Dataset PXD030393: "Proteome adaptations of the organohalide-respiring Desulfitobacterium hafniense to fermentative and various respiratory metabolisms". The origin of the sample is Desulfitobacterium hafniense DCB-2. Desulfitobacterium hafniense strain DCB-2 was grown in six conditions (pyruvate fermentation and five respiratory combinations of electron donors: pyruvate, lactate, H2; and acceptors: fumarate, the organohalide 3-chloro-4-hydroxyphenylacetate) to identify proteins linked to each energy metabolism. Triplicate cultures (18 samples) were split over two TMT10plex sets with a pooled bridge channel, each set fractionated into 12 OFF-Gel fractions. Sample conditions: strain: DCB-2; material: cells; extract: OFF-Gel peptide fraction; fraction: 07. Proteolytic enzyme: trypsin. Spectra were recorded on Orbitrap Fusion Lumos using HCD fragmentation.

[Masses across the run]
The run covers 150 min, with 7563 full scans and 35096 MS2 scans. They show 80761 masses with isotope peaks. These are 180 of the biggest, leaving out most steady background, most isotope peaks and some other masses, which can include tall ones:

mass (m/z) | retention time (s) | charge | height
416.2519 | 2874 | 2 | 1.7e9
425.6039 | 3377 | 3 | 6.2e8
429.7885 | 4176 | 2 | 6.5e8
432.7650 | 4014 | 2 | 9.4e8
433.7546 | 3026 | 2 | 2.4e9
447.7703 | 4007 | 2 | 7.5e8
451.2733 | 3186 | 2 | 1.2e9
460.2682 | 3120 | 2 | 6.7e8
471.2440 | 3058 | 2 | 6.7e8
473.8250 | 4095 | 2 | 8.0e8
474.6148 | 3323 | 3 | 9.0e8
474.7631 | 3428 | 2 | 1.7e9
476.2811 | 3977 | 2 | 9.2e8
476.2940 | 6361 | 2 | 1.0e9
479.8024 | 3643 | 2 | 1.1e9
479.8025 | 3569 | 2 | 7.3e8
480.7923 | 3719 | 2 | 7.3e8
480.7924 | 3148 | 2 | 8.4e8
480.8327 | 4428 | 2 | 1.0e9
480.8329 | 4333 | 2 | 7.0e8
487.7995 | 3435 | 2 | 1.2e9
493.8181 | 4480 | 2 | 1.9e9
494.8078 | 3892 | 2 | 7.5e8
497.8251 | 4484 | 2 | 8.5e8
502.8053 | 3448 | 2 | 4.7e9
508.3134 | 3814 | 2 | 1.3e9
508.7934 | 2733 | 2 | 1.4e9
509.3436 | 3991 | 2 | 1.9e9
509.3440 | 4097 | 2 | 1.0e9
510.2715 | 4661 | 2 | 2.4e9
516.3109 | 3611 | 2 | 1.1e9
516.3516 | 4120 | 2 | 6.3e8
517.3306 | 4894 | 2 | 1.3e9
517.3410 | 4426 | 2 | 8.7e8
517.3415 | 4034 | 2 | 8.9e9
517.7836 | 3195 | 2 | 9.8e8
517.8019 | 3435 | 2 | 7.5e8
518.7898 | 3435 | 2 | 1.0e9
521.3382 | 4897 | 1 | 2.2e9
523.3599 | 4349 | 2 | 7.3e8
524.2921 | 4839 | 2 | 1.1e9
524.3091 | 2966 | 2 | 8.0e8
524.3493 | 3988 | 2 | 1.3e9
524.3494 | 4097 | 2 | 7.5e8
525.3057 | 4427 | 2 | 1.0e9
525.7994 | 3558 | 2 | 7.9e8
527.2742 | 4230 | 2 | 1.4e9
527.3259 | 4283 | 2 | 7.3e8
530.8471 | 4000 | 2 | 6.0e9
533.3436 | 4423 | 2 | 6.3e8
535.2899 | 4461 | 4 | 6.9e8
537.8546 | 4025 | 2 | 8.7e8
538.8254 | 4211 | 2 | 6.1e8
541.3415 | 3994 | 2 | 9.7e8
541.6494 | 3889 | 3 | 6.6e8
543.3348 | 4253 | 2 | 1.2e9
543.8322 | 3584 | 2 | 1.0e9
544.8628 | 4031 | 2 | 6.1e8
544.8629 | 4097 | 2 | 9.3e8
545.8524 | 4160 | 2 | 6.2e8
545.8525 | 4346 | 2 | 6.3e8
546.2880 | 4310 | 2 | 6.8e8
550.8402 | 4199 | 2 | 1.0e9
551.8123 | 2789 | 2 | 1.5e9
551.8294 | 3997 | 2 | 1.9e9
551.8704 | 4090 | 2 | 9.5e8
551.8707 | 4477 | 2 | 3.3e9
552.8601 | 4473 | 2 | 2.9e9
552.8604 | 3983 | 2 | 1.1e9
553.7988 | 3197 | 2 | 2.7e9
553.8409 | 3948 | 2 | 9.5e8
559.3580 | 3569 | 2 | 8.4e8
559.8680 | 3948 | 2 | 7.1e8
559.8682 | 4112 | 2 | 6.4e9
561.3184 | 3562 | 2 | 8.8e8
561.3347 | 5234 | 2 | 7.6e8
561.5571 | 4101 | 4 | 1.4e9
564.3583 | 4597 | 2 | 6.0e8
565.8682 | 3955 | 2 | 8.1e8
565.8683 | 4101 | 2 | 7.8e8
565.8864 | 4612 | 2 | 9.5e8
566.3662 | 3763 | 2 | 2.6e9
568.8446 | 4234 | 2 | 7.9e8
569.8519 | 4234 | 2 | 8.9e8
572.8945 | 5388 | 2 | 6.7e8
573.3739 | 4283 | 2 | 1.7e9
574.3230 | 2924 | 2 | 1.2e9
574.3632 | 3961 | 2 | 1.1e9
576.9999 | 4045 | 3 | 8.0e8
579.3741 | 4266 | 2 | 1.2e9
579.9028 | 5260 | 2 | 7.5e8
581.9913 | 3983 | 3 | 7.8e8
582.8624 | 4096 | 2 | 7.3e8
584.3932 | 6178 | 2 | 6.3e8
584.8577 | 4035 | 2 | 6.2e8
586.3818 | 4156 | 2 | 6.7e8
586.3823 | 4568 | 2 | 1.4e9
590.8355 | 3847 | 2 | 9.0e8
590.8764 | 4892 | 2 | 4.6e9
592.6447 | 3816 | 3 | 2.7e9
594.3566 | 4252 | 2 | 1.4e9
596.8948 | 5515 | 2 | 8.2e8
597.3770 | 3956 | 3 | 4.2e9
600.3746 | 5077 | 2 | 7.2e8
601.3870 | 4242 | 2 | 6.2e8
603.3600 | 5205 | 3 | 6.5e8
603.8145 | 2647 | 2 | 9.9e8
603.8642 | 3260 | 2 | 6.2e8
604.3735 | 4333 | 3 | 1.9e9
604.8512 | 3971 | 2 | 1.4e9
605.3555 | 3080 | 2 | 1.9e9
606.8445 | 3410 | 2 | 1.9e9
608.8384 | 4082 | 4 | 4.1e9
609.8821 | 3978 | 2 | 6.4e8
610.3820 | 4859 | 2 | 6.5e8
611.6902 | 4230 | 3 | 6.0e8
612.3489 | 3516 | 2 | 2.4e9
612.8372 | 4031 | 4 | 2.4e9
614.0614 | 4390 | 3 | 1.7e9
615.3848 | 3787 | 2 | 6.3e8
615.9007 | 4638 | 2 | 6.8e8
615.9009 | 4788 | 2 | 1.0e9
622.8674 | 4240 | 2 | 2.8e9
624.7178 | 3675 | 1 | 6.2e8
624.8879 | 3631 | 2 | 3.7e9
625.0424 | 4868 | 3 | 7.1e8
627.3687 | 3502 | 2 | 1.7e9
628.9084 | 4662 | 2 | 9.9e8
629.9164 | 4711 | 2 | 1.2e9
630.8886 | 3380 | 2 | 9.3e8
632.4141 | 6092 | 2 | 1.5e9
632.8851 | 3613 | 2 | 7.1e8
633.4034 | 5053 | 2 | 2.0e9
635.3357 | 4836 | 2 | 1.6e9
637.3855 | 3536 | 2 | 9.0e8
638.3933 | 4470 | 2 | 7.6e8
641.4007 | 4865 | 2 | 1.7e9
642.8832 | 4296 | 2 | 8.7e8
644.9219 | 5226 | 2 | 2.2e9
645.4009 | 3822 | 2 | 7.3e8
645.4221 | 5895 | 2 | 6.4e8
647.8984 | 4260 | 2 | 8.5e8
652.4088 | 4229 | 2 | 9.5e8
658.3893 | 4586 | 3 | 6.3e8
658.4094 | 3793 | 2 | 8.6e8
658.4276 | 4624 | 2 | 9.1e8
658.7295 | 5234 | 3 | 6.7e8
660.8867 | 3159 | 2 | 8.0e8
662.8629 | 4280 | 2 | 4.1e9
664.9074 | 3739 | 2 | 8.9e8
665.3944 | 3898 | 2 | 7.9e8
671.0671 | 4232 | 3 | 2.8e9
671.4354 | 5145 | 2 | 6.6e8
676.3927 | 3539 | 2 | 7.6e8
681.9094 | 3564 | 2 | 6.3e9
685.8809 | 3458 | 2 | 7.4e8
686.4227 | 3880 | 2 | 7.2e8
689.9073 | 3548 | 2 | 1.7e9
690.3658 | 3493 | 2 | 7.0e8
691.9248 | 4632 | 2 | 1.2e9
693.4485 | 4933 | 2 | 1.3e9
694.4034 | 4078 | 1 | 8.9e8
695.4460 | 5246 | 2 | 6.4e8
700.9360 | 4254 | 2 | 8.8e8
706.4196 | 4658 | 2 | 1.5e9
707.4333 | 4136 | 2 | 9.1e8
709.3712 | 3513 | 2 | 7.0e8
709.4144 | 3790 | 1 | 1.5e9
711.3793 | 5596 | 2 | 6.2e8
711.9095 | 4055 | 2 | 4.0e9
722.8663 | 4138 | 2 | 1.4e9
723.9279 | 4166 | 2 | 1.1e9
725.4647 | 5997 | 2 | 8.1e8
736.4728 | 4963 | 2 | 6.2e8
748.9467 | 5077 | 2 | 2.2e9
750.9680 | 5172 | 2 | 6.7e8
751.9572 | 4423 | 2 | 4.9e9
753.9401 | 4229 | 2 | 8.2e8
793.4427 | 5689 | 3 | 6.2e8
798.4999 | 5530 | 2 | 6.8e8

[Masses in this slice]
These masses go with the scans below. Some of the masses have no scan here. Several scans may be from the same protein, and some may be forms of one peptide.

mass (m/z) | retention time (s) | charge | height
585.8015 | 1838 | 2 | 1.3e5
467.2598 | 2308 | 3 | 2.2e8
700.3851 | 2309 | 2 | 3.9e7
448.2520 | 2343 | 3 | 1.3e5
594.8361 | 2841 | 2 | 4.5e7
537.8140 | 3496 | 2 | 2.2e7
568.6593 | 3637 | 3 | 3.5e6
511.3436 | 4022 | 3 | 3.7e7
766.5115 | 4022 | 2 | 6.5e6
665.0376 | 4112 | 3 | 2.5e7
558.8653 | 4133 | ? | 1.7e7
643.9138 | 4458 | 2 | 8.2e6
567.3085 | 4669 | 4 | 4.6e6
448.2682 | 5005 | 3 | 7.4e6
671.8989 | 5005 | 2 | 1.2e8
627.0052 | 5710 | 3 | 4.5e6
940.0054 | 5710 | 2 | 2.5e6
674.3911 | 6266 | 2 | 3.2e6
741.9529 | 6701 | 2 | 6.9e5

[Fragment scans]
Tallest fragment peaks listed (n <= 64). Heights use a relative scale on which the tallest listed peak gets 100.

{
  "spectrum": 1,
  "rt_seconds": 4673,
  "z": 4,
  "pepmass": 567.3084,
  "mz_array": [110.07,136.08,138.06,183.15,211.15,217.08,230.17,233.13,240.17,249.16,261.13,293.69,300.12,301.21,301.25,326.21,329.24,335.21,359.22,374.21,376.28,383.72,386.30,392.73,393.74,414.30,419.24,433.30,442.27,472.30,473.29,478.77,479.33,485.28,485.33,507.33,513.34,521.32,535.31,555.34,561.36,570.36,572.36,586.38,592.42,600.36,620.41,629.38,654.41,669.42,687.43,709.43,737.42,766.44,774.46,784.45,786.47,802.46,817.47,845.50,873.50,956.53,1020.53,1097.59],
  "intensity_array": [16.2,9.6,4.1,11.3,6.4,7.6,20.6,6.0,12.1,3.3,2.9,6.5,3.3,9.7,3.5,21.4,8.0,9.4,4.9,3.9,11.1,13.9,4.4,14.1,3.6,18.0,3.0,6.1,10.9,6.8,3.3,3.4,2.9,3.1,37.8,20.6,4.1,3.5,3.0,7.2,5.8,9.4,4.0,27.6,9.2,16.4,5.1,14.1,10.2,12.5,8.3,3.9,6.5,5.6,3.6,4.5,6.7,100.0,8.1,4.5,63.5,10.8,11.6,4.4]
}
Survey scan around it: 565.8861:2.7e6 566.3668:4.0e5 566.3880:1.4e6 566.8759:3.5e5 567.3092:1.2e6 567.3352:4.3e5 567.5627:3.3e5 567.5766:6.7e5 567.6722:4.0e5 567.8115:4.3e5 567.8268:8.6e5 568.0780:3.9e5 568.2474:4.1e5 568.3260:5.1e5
Labelled peaks: 473.29 -> y4, 572.36 -> y5 +V, 629.38 -> y6 +G, 766.44 -> y7 +H, 383.72 -> y7++, 359.22 -> b1 +(+229.16)-E, 472.30 -> b2 +I, 600.36 -> b3 +Q, 737.42 -> b4 +H, 709.43 -> a4, 110.07 -> immonium H, 136.08 -> immonium Y, 230.17 -> tag ion
Proposed sequence: (+229.16)-EIQHPYFGEGLHGVIQGR 90%
Source protein: Glycogen synthase (glgA, B8G1G3)

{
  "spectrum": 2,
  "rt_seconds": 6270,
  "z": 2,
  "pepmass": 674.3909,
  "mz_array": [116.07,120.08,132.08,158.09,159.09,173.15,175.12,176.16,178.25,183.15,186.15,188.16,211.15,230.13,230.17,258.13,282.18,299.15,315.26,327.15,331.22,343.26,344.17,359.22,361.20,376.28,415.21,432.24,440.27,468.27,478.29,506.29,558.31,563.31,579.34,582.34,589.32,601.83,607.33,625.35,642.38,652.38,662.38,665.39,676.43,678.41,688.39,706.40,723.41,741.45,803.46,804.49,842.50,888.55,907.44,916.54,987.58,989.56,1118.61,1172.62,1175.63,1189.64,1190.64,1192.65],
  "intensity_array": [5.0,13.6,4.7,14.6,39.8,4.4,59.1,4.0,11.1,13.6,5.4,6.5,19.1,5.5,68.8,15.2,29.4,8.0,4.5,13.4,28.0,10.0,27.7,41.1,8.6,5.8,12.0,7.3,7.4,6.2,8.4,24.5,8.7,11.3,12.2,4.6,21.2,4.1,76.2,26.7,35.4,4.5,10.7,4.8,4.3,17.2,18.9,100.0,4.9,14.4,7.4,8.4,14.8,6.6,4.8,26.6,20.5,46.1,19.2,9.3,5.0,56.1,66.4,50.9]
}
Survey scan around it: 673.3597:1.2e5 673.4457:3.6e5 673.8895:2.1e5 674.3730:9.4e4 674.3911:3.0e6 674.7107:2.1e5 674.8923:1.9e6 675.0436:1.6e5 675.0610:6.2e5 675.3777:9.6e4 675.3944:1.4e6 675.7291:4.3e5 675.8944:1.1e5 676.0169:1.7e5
Labelled peaks: 175.12 -> y1 +R, 361.20 -> y2 +W, 432.24 -> y3 +A, 642.38 -> y5 +PL, 741.45 -> y6 +V, 842.50 -> y7 +T, 989.56 -> y8 +F, 359.22 -> b1 +(+229.16)-E, 506.29 -> b2 +F, 607.33 -> b3 +T, 706.40 -> b4 +V, 803.46 -> b5 +P, 916.54 -> b6 +L, 987.58 -> b7 +A, 158.09 -> y1-NH3, 344.17 -> y2-NH3, 415.21 -> y3-NH3, 625.35 -> y5-NH3, 589.32 -> b3-H2O, 688.39 -> b4-H2O, 331.22 -> a1, 478.29 -> a2, 579.34 -> a3, 678.41 -> a4, 888.55 -> a6, 665.39 -> p-H2O++, 183.15 -> internal PL-CO, 211.15 -> internal PL, 230.13 -> internal AW-CO, 258.13 -> internal AW, 282.18 -> internal PLA, 468.27 -> internal PLAW, 120.08 -> immonium F, 159.09 -> immonium W, 230.17 -> tag ion
Proposed sequence: (+229.16)-EFTVPLAWR 99%
Source protein: Glycogen synthase (glgA, B8G1G3)

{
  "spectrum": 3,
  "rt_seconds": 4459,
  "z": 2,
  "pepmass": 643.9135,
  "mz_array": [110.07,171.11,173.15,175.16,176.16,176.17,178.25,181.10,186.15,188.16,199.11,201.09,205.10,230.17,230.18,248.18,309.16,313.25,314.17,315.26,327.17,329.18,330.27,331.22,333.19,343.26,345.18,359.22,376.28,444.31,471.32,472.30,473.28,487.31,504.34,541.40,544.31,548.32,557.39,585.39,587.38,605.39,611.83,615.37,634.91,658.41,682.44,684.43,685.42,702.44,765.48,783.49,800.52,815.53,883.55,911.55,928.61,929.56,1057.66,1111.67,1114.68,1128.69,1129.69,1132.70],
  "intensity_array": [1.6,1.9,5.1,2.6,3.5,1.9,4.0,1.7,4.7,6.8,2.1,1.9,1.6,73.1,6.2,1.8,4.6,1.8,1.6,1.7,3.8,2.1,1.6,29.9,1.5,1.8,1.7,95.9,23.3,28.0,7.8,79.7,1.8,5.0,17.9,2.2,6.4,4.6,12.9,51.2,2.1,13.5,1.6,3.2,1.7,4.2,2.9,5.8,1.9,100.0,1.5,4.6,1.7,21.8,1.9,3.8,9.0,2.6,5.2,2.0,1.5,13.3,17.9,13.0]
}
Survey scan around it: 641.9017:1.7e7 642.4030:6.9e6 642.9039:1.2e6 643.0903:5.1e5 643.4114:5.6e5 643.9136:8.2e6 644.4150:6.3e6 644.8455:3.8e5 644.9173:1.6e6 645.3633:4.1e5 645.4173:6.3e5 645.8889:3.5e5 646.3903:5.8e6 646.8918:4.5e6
Labelled peaks: 376.28 -> y1 +K(+229.16), 504.34 -> y2 +Q, 605.39 -> y3 +T, 702.44 -> y4 +P, 815.53 -> y5 +L, 928.61 -> y6 +I, 359.22 -> b1 +(+229.16)-E, 472.30 -> b2 +I, 585.39 -> b3 +L, 682.44 -> b4 +P, 783.49 -> b5 +T, 911.55 -> b6 +Q, 487.31 -> y2-NH3, 587.38 -> y3-H2O, 684.43 -> y4-H2O, 685.42 -> y4-NH3, 765.48 -> b5-H2O, 331.22 -> a1, 444.31 -> a2, 557.39 -> a3, 883.55 -> a6, 634.91 -> p-H2O++, 171.11 -> internal PT-CO, 181.10 -> internal PT-H2O, 199.11 -> internal PT, 309.16 -> internal PTQ-H2O, 327.17 -> internal PTQ, 230.17 -> tag ion
Proposed sequence: (+229.16)-EILPTQK(+229.16) 99%
Source protein: Succinate--CoA ligase (ADP-forming) (Dhaf_3089, B8G051)

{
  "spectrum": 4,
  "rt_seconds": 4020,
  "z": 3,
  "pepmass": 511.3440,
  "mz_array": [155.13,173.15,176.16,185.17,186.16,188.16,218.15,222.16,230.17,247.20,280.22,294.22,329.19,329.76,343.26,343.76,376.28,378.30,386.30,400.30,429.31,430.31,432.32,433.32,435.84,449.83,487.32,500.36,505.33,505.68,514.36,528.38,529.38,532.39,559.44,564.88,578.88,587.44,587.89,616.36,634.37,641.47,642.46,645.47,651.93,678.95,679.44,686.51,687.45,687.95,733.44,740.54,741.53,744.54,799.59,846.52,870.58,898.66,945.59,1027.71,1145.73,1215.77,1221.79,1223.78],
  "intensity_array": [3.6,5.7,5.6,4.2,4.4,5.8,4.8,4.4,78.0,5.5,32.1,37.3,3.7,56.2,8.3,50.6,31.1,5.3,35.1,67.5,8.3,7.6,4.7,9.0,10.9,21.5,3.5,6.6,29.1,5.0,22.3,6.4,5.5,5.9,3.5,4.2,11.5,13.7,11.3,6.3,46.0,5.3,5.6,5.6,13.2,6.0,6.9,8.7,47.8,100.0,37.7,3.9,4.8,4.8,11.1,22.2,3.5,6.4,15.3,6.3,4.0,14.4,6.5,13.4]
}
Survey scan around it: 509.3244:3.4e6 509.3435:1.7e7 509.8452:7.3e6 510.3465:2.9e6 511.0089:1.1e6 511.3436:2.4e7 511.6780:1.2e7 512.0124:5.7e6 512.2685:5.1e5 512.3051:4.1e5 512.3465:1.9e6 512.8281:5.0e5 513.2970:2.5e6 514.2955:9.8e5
Labelled peaks: 376.28 -> y1 +K(+229.16), 505.33 -> y2 +E, 634.37 -> y3 +E, 733.44 -> y4 +V, 846.52 -> y5 +L, 945.59 -> y6 +V, 587.44 -> b1 +(+229.16)-K(+229.16), 294.22 -> b1++, 686.51 -> b2 +V, 343.76 -> b2++, 799.59 -> b3 +L, 400.30 -> b3++, 898.66 -> b4 +V, 449.83 -> b4++, 1027.71 -> b5 +E, 514.36 -> b5++, 578.88 -> b6++ +E, 487.32 -> y2-H2O, 616.36 -> y3-H2O, 559.44 -> a1, 230.17 -> tag ion
Proposed sequence: (+229.16)-K(+229.16)VLVEEK(+229.16) 99%
Source protein: Succinate--CoA ligase (ADP-forming) (Dhaf_3089, B8G051)

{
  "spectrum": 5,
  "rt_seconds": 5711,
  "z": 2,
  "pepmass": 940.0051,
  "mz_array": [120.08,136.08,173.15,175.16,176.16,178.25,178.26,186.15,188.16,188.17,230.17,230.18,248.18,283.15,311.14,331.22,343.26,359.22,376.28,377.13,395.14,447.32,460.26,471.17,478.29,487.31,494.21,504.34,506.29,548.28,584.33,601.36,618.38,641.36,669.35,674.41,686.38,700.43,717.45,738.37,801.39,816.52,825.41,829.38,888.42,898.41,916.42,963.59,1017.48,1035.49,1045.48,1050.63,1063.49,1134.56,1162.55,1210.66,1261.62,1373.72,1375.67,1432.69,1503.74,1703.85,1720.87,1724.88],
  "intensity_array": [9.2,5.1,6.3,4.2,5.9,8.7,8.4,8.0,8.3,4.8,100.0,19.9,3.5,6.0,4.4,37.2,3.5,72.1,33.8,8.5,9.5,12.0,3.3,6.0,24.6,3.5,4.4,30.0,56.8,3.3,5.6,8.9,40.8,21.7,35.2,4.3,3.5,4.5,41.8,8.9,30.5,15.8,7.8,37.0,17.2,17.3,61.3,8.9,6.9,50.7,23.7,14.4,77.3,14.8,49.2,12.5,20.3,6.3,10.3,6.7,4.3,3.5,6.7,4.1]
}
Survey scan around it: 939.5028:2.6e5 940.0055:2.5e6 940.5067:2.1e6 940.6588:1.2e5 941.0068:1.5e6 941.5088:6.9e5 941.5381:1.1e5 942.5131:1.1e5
Labelled peaks: 376.28 -> y1 +K(+229.16), 447.32 -> y2 +A, 504.34 -> y3 +G, 618.38 -> y4 +N, 717.45 -> y5 +V, 816.52 -> y6 +V, 963.59 -> y7 +F, 1050.63 -> y8 +S, 1210.66 -> y9 +C(+57.02), 1373.72 -> y10 +Y, 359.22 -> b1 +(+229.16)-E, 506.29 -> b2 +F, 669.35 -> b3 +Y, 829.38 -> b4 +C(+57.02), 916.42 -> b5 +S, 1063.49 -> b6 +F, 1162.55 -> b7 +V, 1261.62 -> b8 +V, 1375.67 -> b9 +N, 1432.69 -> b10 +G, 1503.74 -> b11 +A, 487.31 -> y3-NH3, 601.36 -> y4-NH3, 700.43 -> y5-NH3, 898.41 -> b5-H2O, 1045.48 -> b6-H2O, 331.22 -> a1, 478.29 -> a2, 641.36 -> a3, 801.39 -> a4, 888.42 -> a5, 1035.49 -> a6, 1134.56 -> a7, 283.15 -> internal FY-CO, 311.14 -> internal FY, 377.13 -> internal C(+57.02)SF-H2O, 395.14 -> internal C(+57.02)SF, 460.26 -> internal FVVN, 471.17 -> internal FYC(+57.02), 494.21 -> internal C(+57.02)SFV, 120.08 -> immonium F, 136.08 -> immonium Y, 230.17 -> tag ion
Proposed sequence: (+229.16)-EFYC(+57.02)SFVVNGAK(+229.16) 99%
Source protein: Succinate--CoA ligase (ADP-forming) (Dhaf_3089, B8G051)

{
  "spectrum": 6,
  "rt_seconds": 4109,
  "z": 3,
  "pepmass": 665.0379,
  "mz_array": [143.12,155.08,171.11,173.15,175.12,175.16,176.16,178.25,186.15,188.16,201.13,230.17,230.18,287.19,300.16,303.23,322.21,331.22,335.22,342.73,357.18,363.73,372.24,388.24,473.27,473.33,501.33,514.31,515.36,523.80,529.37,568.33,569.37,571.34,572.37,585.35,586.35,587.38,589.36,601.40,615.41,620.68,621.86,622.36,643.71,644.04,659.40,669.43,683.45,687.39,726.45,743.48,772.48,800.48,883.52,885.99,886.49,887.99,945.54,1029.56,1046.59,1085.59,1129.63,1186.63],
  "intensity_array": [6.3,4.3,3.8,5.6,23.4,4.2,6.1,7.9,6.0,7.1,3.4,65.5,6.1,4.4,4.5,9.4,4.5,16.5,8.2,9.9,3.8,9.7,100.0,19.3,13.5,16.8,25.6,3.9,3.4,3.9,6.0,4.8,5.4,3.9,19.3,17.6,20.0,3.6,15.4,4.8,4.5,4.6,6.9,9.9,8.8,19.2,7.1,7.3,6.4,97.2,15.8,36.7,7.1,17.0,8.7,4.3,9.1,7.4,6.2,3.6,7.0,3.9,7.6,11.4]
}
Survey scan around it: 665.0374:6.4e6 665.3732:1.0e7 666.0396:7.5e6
Labelled peaks: 175.12 -> y1 +R, 743.48 -> y5, 372.24 -> y5++, 945.54 -> y7 +SD, 473.27 -> y7++, 1046.59 -> y8 +T, 523.80 -> y8++, 331.22 -> b1 +(+229.16)-T, 388.24 -> b2 +G, 501.33 -> b3 +L, 572.37 -> b4 +A, 687.39 -> b5 +D, 800.48 -> b6 +L, 515.36 -> y2-NH3, 669.43 -> y4-NH3, 335.22 -> y4-NH3++, 726.45 -> y5-NH3, 363.73 -> y5-NH3++, 1029.56 -> y8-NH3, 1129.63 -> y9-CH4SO, 883.52 -> b7-CH4SO, 1186.63 -> b10-CH4SO, 303.23 -> a1, 473.33 -> a3, 659.40 -> a5, 772.48 -> a6, 643.71 -> p-CH4SO+++, 143.12 -> internal GL-CO, 155.08 -> internal GP, 171.11 -> internal GL, 300.16 -> internal LAD, 357.18 -> internal GLAD, 569.37 -> internal GPGK(+229.16), 230.17 -> tag ion, 644.04 -> p-CH4SO+++ M+1
Proposed sequence: (+229.16)-TGLADLM(+15.99)TSDGPGK(+229.16)R 99%
Source protein: Succinate--CoA ligase (ADP-forming) (Dhaf_3089, B8G051)

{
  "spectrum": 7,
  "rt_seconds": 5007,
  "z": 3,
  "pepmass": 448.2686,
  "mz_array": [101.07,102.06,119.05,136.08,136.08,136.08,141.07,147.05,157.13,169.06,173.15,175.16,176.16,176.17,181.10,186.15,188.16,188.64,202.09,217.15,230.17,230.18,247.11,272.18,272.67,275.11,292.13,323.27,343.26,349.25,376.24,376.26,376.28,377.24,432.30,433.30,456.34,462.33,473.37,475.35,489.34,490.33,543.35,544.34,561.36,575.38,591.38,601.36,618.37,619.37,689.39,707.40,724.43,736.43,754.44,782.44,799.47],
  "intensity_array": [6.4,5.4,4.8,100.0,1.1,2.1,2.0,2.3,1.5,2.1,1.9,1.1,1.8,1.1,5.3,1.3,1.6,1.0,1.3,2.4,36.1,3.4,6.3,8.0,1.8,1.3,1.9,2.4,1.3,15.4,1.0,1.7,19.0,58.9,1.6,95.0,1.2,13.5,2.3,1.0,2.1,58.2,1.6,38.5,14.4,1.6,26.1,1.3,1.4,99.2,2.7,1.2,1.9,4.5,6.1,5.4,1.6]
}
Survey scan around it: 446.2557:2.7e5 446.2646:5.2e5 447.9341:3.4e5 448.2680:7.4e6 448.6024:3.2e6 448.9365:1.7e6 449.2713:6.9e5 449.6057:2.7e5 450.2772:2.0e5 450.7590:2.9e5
Labelled peaks: 376.28 -> y1 +K(+229.16), 188.64 -> y1++, 433.30 -> y2 +G, 217.15 -> y2++, 561.36 -> y3 +Q, 724.43 -> y4 +Y, 377.24 -> b1 +(+229.16)-F, 490.33 -> b2 +L, 619.37 -> b3 +E, 782.44 -> b4 +Y, 543.35 -> y3-H2O, 544.34 -> y3-NH3, 272.67 -> y3-NH3++, 707.40 -> y4-NH3, 601.36 -> b3-H2O, 349.25 -> a1, 462.33 -> a2, 591.38 -> a3, 754.44 -> a4, 292.13 -> internal YQ, 101.07 -> immonium Q, 102.06 -> immonium E, 136.08 -> immonium Y, 230.17 -> tag ion
Proposed sequence: (+229.16)-FLEYQGK(+229.16) 99%
Source protein: Succinate--CoA ligase (ADP-forming) (Dhaf_3089, B8G051)

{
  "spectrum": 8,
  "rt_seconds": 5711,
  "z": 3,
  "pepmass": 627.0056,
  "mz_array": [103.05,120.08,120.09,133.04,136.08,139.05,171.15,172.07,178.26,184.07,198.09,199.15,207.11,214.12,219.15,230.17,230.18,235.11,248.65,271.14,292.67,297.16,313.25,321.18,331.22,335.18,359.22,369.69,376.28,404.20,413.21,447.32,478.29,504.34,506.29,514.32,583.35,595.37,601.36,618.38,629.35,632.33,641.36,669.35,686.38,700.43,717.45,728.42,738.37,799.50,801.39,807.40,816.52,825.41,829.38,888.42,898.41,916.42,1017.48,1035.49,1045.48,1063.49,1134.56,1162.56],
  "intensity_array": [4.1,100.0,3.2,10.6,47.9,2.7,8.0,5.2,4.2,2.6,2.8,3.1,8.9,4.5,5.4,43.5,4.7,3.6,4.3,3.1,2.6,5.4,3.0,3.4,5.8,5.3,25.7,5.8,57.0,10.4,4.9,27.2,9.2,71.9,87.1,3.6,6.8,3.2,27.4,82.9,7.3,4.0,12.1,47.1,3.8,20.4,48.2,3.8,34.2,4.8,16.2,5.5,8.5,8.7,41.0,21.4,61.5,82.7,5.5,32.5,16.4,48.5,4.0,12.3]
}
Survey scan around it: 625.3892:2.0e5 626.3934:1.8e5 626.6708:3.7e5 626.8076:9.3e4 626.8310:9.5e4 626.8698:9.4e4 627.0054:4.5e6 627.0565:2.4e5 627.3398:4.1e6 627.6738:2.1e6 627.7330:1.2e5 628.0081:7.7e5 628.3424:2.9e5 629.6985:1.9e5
The same neutral mass as scan 5, at another charge and at about the same time. Shared peaks include that scan's b6, b7, y1, y2, y3, y4, y5 and y6.
Labelled peaks: 376.28 -> y1 +K(+229.16), 447.32 -> y2 +A, 504.34 -> y3 +G, 618.38 -> y4 +N, 717.45 -> y5 +V, 816.52 -> y6 +V, 359.22 -> b1 +(+229.16)-E, 506.29 -> b2 +F, 669.35 -> b3 +Y, 829.38 -> b4 +C(+57.02), 916.42 -> b5 +S, 1063.49 -> b6 +F, 1162.56 -> b7 +V, 601.36 -> y4-NH3, 700.43 -> y5-NH3, 799.50 -> y6-NH3, 898.41 -> b5-H2O, 1045.48 -> b6-H2O, 331.22 -> a1, 478.29 -> a2, 641.36 -> a3, 801.39 -> a4, 888.42 -> a5, 1035.49 -> a6, 1134.56 -> a7, 171.15 -> internal VV-CO, 172.07 -> internal NG, 199.15 -> internal VV, 207.11 -> internal SF-CO, 214.12 -> internal VN, 235.11 -> internal SF, 271.14 -> internal VNG, 120.08 -> immonium F, 133.04 -> immonium C(cam), 136.08 -> immonium Y, 230.17 -> tag ion
Proposed sequence: (+229.16)-EFYC(+57.02)SFVVNGAK(+229.16) 99%
Source protein: Succinate--CoA ligase (ADP-forming) (Dhaf_3089, B8G051)

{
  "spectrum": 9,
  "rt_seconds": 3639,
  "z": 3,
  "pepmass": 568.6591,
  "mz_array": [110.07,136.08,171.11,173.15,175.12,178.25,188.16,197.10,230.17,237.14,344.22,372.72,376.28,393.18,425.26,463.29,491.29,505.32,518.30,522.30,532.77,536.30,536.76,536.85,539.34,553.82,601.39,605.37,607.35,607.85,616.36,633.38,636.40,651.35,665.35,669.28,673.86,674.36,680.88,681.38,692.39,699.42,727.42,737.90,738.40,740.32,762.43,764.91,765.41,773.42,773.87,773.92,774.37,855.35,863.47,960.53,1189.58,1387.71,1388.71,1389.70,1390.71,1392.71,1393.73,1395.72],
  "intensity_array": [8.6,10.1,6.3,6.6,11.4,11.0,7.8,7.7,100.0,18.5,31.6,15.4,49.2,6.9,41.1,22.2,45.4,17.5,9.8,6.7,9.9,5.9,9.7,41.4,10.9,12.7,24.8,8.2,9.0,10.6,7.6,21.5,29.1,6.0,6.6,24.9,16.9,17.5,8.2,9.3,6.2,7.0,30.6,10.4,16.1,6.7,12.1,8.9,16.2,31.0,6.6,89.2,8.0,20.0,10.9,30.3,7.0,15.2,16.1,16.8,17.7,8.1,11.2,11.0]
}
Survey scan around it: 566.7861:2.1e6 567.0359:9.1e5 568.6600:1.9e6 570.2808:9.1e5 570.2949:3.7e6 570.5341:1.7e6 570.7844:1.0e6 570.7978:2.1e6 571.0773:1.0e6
Labelled peaks: 376.28 -> y1 +K(+229.16), 505.32 -> y2 +E, 633.38 -> y3 +Q, 762.43 -> y4 +E, 863.47 -> y5 +T, 960.53 -> y6 +P, 607.35 -> y8++ +PR, 680.88 -> y9++ +F, 344.22 -> b1 +(+229.16)-N, 491.29 -> b2 +F, 372.72 -> b4++ +PR, 536.30 -> b7++ +PTE, 616.36 -> y3-NH3, 727.42 -> b4-NH3, 463.29 -> a2, 230.17 -> tag ion, 607.85 -> y8++ M+1, 681.38 -> y9++ M+1
Proposed sequence: (+229.16)-NFPRPTEQEK(+229.16) 99%
Source protein: Molybdopterin oxidoreductase (Dhaf_4573, B8FWS6)

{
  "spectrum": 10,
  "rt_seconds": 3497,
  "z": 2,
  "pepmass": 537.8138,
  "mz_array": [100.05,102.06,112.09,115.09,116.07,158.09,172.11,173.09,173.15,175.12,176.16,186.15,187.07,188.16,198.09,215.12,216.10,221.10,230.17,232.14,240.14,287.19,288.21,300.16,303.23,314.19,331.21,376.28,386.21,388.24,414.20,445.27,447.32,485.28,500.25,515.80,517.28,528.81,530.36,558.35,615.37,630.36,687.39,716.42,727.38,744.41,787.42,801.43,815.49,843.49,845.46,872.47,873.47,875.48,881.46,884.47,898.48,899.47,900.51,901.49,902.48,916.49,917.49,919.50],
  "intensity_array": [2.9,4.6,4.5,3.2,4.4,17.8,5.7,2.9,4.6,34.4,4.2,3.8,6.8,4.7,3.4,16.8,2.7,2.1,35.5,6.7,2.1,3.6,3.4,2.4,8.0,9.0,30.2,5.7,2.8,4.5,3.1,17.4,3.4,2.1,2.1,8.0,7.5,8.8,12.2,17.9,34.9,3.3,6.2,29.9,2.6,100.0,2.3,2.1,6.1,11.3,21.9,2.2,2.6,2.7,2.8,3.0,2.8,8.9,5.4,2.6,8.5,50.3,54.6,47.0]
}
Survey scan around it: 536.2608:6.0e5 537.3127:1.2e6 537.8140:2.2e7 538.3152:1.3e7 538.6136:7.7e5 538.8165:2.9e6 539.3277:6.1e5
Labelled peaks: 175.12 -> y1 +R, 232.14 -> y2 +G, 331.21 -> y3 +V, 517.28 -> y5 +GE, 630.36 -> y6 +L, 687.39 -> y7 +G, 388.24 -> b2 +(+229.16)-TG, 445.27 -> b3 +G, 558.35 -> b4 +L, 615.37 -> b5 +G, 744.41 -> b6 +E, 843.49 -> b7 +V, 900.51 -> b8 +G, 158.09 -> y1-NH3, 215.12 -> y2-NH3, 314.19 -> y3-NH3, 500.25 -> y5-NH3, 727.38 -> y8-NH3, 303.23 -> a1, 530.36 -> a4, 716.42 -> a6, 815.49 -> a7, 528.81 -> p-H2O++, 187.07 -> internal GE, 300.16 -> internal LGE, 102.06 -> immonium E, 112.09 -> immonium R-NH3, 230.17 -> tag ion
Proposed sequence: (+229.16)-TGGLGEVGR 99%
Source protein: Glycogen synthase (glgA, B8G1G3)

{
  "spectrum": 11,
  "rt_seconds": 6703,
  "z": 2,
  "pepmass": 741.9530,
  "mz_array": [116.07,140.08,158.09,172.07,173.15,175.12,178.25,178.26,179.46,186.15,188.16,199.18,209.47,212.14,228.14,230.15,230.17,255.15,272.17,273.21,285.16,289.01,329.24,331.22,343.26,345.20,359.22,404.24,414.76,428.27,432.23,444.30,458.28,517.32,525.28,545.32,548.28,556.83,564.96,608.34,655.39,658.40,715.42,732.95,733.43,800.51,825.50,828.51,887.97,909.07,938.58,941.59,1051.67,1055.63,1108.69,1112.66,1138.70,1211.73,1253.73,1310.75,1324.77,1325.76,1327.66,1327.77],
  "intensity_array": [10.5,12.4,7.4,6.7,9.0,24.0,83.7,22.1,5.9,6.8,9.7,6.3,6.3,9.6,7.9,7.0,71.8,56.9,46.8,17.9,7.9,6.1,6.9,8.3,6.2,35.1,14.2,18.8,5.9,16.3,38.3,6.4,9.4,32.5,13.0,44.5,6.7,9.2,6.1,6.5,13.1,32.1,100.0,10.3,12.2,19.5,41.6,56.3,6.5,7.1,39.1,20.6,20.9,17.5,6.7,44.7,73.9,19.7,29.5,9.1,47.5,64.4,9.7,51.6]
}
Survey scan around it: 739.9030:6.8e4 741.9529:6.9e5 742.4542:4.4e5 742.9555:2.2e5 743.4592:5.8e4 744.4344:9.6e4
Labelled peaks: 175.12 -> y1 +R, 272.17 -> y2 +P, 428.27 -> y4 +GV, 655.39 -> y6 +LN, 825.50 -> y8 +GI, 938.58 -> y9 +L, 1051.67 -> y10 +L, 1138.70 -> y11 +S, 345.20 -> b1 +(+229.16)-D, 432.23 -> b2 +S, 545.32 -> b3 +L, 658.40 -> b4 +L, 715.42 -> b5 +G, 828.51 -> b6 +I, 941.59 -> b7 +L, 1055.63 -> b8 +N, 1112.66 -> b9 +G, 1211.73 -> b10 +V, 158.09 -> y1-NH3, 255.15 -> y2-NH3, 525.28 -> y5-NH3, 404.24 -> a2, 517.32 -> a3, 800.51 -> a6, 732.95 -> p-H2O++, 733.43 -> p-NH3++, 172.07 -> internal NG, 228.14 -> internal LN, 285.16 -> internal LNG, 230.17 -> tag ion
Proposed sequence: (+229.16)-DSLLGILNGVPR 99%
Source protein: Glycogen synthase (glgA, B8G1G3)

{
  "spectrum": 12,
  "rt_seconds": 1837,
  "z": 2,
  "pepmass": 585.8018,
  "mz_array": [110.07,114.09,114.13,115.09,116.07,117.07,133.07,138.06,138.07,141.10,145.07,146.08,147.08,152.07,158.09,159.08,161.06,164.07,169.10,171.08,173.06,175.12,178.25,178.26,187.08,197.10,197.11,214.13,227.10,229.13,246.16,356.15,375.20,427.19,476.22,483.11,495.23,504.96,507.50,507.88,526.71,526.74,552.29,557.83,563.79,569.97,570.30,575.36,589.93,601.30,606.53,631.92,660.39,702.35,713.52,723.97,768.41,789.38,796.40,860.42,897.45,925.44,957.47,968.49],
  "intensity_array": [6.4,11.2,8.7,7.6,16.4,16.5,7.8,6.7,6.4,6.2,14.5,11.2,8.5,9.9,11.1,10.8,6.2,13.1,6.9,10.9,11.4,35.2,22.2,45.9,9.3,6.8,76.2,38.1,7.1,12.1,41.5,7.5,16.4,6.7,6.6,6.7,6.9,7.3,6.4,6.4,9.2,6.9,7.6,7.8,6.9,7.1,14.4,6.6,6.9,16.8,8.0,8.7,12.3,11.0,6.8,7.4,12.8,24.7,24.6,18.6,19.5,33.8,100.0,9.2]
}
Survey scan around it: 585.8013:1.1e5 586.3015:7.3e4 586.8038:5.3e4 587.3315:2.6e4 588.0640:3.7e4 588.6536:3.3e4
Labelled peaks: 175.12 -> y1 +R, 246.16 -> y2 +A, 375.20 -> y3 +E, 601.30 -> y5 +PE, 702.35 -> y6 +T, 789.38 -> y7 +S, 860.42 -> y8 +A, 957.47 -> y9 +P, 214.13 -> b2 +GR, 570.30 -> b6, 796.40 -> b8 +PE, 925.44 -> b9 +E, 158.09 -> y1-NH3, 229.13 -> y2-NH3, 197.11 -> b2-NH3, 552.29 -> b6-H2O, 768.41 -> a8, 897.45 -> a9, 141.10 -> internal PA-CO, 169.10 -> internal PA, 227.10 -> internal PE, 356.15 -> internal PEE, 427.19 -> internal PEEA
Proposed sequence: GRPASTPEEAR 99%
Source protein: Succinate--CoA ligase (ADP-forming) (Dhaf_3089, B8G051)

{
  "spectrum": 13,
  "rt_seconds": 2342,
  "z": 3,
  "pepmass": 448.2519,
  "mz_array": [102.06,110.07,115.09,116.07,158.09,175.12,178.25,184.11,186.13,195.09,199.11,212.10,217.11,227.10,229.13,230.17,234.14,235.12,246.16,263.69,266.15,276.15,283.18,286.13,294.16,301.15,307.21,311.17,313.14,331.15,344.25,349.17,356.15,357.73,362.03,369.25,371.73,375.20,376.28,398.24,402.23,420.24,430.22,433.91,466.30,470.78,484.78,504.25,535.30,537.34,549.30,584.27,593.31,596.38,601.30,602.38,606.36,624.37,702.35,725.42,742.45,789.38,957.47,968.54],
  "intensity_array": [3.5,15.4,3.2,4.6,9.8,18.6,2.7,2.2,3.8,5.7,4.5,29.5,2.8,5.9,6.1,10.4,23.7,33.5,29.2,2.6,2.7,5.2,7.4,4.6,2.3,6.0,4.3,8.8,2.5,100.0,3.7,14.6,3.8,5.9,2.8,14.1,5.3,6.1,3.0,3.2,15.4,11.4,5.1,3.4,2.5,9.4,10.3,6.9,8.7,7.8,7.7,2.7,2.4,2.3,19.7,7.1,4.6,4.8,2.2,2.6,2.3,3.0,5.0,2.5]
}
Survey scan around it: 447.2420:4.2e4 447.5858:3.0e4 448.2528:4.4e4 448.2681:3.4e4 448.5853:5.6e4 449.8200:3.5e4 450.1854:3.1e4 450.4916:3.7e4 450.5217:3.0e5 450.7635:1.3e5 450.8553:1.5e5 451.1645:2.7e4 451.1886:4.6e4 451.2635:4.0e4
Compared with scan 12, this peptide measures about 172.14 Da heavier. Recurring here: that scan's y1, y2, y3, y5, y6, y7 and y9. Shifted by that mass: scan 12's b6 to 742.45 (b5 here), b8 to 968.54 (b7 here).
Labelled peaks: 175.12 -> y1 +R, 246.16 -> y2 +A, 375.20 -> y3 +E, 504.25 -> y4 +E, 601.30 -> y5 +P, 301.15 -> y5++, 702.35 -> y6 +T, 789.38 -> y7 +S, 957.47 -> y9 +PA, 742.45 -> b5, 371.73 -> b5++, 968.54 -> b7 +PE, 484.78 -> b7++, 549.30 -> b8++ +E, 158.09 -> y1-NH3, 229.13 -> y2-NH3, 584.27 -> y5-NH3, 466.30 -> b2-NH3, 537.34 -> b3-NH3, 624.37 -> b4-NH3, 725.42 -> b5-NH3, 356.15 -> internal PEE, 102.06 -> immonium E, 230.17 -> tag ion
Proposed sequence: (+229.16)-RPASTPEEAR 99%
Source protein: Succinate--CoA ligase (ADP-forming) (Dhaf_3089, B8G051)

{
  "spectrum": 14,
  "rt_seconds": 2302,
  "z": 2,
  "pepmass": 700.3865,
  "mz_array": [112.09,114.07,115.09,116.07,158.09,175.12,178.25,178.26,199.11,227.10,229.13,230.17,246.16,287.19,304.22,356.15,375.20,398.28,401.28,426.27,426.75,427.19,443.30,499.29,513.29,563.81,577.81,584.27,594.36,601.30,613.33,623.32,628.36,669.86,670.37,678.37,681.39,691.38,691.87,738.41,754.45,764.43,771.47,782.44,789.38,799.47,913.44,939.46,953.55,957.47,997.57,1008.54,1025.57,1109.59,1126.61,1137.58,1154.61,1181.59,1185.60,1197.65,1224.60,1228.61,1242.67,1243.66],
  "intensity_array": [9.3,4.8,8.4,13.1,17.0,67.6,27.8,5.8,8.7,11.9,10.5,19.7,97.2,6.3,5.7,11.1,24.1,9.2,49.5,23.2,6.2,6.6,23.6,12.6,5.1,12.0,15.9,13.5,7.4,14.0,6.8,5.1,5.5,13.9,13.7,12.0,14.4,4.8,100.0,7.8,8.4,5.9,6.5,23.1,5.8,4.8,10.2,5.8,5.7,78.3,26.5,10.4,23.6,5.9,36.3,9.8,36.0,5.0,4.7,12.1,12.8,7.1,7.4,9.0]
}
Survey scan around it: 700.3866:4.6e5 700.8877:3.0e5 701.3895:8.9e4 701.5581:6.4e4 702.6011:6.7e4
Relative to scan 12, the neutral mass is about 229.17 Da heavier. Recurring here: that scan's y1, y2, y3, y5, y7 and y9. Moved by the same mass: scan 12's b2 to 443.30, b6 to 799.47, b8 to 1025.57, b9 to 1154.61.
Labelled peaks: 175.12 -> y1 +R, 246.16 -> y2 +A, 375.20 -> y3 +E, 601.30 -> y5 +PE, 789.38 -> y7 +ST, 957.47 -> y9 +PA, 287.19 -> b1 +(+229.16)-G, 443.30 -> b2 +R, 799.47 -> b6, 1025.57 -> b8 +PE, 513.29 -> b8++, 1154.61 -> b9 +E, 577.81 -> b9++, 613.33 -> b10++ +A, 158.09 -> y1-NH3, 229.13 -> y2-NH3, 584.27 -> y5-NH3, 939.46 -> y9-H2O, 426.27 -> b2-NH3, 594.36 -> b4-NH3, 681.39 -> b5-NH3, 782.44 -> b6-NH3, 1008.54 -> b8-NH3, 1137.58 -> b9-NH3, 771.47 -> a6, 997.57 -> a8, 1126.61 -> a9, 691.38 -> p-H2O++, 691.87 -> p-NH3++, 199.11 -> internal TP, 227.10 -> internal PE, 356.15 -> internal PEE, 427.19 -> internal PEEA, 112.09 -> immonium R-NH3, 230.17 -> tag ion
Proposed sequence: (+229.16)-GRPASTPEEAR 99%
Source protein: Succinate--CoA ligase (ADP-forming) (Dhaf_3089, B8G051)

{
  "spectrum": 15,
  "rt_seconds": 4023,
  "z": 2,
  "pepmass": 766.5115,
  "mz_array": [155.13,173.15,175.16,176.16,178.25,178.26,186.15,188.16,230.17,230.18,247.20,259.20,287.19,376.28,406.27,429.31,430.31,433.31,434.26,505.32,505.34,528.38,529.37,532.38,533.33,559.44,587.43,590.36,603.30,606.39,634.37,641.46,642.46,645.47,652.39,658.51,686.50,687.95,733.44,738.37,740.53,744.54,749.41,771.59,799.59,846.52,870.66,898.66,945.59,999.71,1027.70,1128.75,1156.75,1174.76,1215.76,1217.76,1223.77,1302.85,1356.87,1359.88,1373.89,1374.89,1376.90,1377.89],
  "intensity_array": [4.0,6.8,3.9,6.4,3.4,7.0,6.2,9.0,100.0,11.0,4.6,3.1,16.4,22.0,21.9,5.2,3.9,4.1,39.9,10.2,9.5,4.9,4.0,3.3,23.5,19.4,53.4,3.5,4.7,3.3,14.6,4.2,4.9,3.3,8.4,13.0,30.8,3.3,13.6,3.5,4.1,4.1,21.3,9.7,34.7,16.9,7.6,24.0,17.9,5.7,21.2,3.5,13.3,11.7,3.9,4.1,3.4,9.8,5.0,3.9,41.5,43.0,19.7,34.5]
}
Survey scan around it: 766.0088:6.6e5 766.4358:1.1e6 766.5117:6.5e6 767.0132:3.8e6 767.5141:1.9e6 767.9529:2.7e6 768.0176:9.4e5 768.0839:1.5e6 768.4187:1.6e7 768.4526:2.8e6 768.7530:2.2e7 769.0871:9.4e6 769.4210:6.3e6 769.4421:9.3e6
The same neutral mass as scan 4, in a different charge state and at about the same time. The peaks in common include scan 4's b4, b5, y1, y2, y3, y4, y5 and y6.
Labelled peaks: 376.28 -> y1 +K(+229.16), 505.32 -> y2 +E, 634.37 -> y3 +E, 733.44 -> y4 +V, 846.52 -> y5 +L, 945.59 -> y6 +V, 587.43 -> b1 +(+229.16)-K(+229.16), 686.50 -> b2 +V, 799.59 -> b3 +L, 898.66 -> b4 +V, 1027.70 -> b5 +E, 1156.75 -> b6 +E, 559.44 -> a1, 658.51 -> a2, 771.59 -> a3, 870.66 -> a4, 999.71 -> a5, 1128.75 -> a6, 230.17 -> tag ion
Proposed sequence: (+229.16)-K(+229.16)VLVEEK(+229.16) 99%
Source protein: Succinate--CoA ligase (ADP-forming) (Dhaf_3089, B8G051)

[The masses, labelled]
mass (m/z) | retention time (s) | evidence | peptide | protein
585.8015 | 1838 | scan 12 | GRPASTPEEAR | Succinate--CoA ligase (ADP-forming) (B8G051)
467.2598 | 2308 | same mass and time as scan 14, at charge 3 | (+229.16)-GRPASTPEEAR | Succinate--CoA ligase (ADP-forming) (B8G051)
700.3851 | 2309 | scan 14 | (+229.16)-GRPASTPEEAR | Succinate--CoA ligase (ADP-forming) (B8G051)
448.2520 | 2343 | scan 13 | (+229.16)-RPASTPEEAR | Succinate--CoA ligase (ADP-forming) (B8G051)
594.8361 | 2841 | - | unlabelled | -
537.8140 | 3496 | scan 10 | (+229.16)-TGGLGEVGR | glgA
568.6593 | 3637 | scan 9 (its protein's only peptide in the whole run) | (+229.16)-NFPRPTEQEK(+229.16) | Molybdopterin oxidoreductase (B8FWS6) (rests on one peptide)
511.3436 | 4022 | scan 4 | (+229.16)-K(+229.16)VLVEEK(+229.16) | Succinate--CoA ligase (ADP-forming) (B8G051)
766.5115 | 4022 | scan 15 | (+229.16)-K(+229.16)VLVEEK(+229.16) | Succinate--CoA ligase (ADP-forming) (B8G051)
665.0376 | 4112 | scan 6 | (+229.16)-TGLADLM(+15.99)TSDGPGK(+229.16)R | Succinate--CoA ligase (ADP-forming) (B8G051)
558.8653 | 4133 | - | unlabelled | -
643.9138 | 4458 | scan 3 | (+229.16)-EILPTQK(+229.16) | Succinate--CoA ligase (ADP-forming) (B8G051)
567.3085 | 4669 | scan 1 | (+229.16)-EIQHPYFGEGLHGVIQGR | glgA
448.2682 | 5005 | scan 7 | (+229.16)-FLEYQGK(+229.16) | Succinate--CoA ligase (ADP-forming) (B8G051)
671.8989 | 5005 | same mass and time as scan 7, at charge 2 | (+229.16)-FLEYQGK(+229.16) | Succinate--CoA ligase (ADP-forming) (B8G051)
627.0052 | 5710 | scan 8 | (+229.16)-EFYC(+57.02)SFVVNGAK(+229.16) | Succinate--CoA ligase (ADP-forming) (B8G051)
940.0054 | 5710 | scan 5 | (+229.16)-EFYC(+57.02)SFVVNGAK(+229.16) | Succinate--CoA ligase (ADP-forming) (B8G051)
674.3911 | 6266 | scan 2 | (+229.16)-EFTVPLAWR | glgA
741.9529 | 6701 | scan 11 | (+229.16)-DSLLGILNGVPR | glgA

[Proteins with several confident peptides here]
- Scans 1, 2, 10 and 11: 4 peptides of Glycogen synthase (glgA, B8G1G3). These scans cover residues 16-24, 60-68, 222-239 and 241-252 of its 467 residues.
- Scans 3, 4, 5, 6, 7, 8, 12, 13, 14 and 15: 7 peptides of Succinate--CoA ligase (ADP-forming) (Dhaf_3089, B8G051). These scans cover residues 4-10, 23-33, 88-94, 100-111, 347-353 and 376-390 of its 425 residues.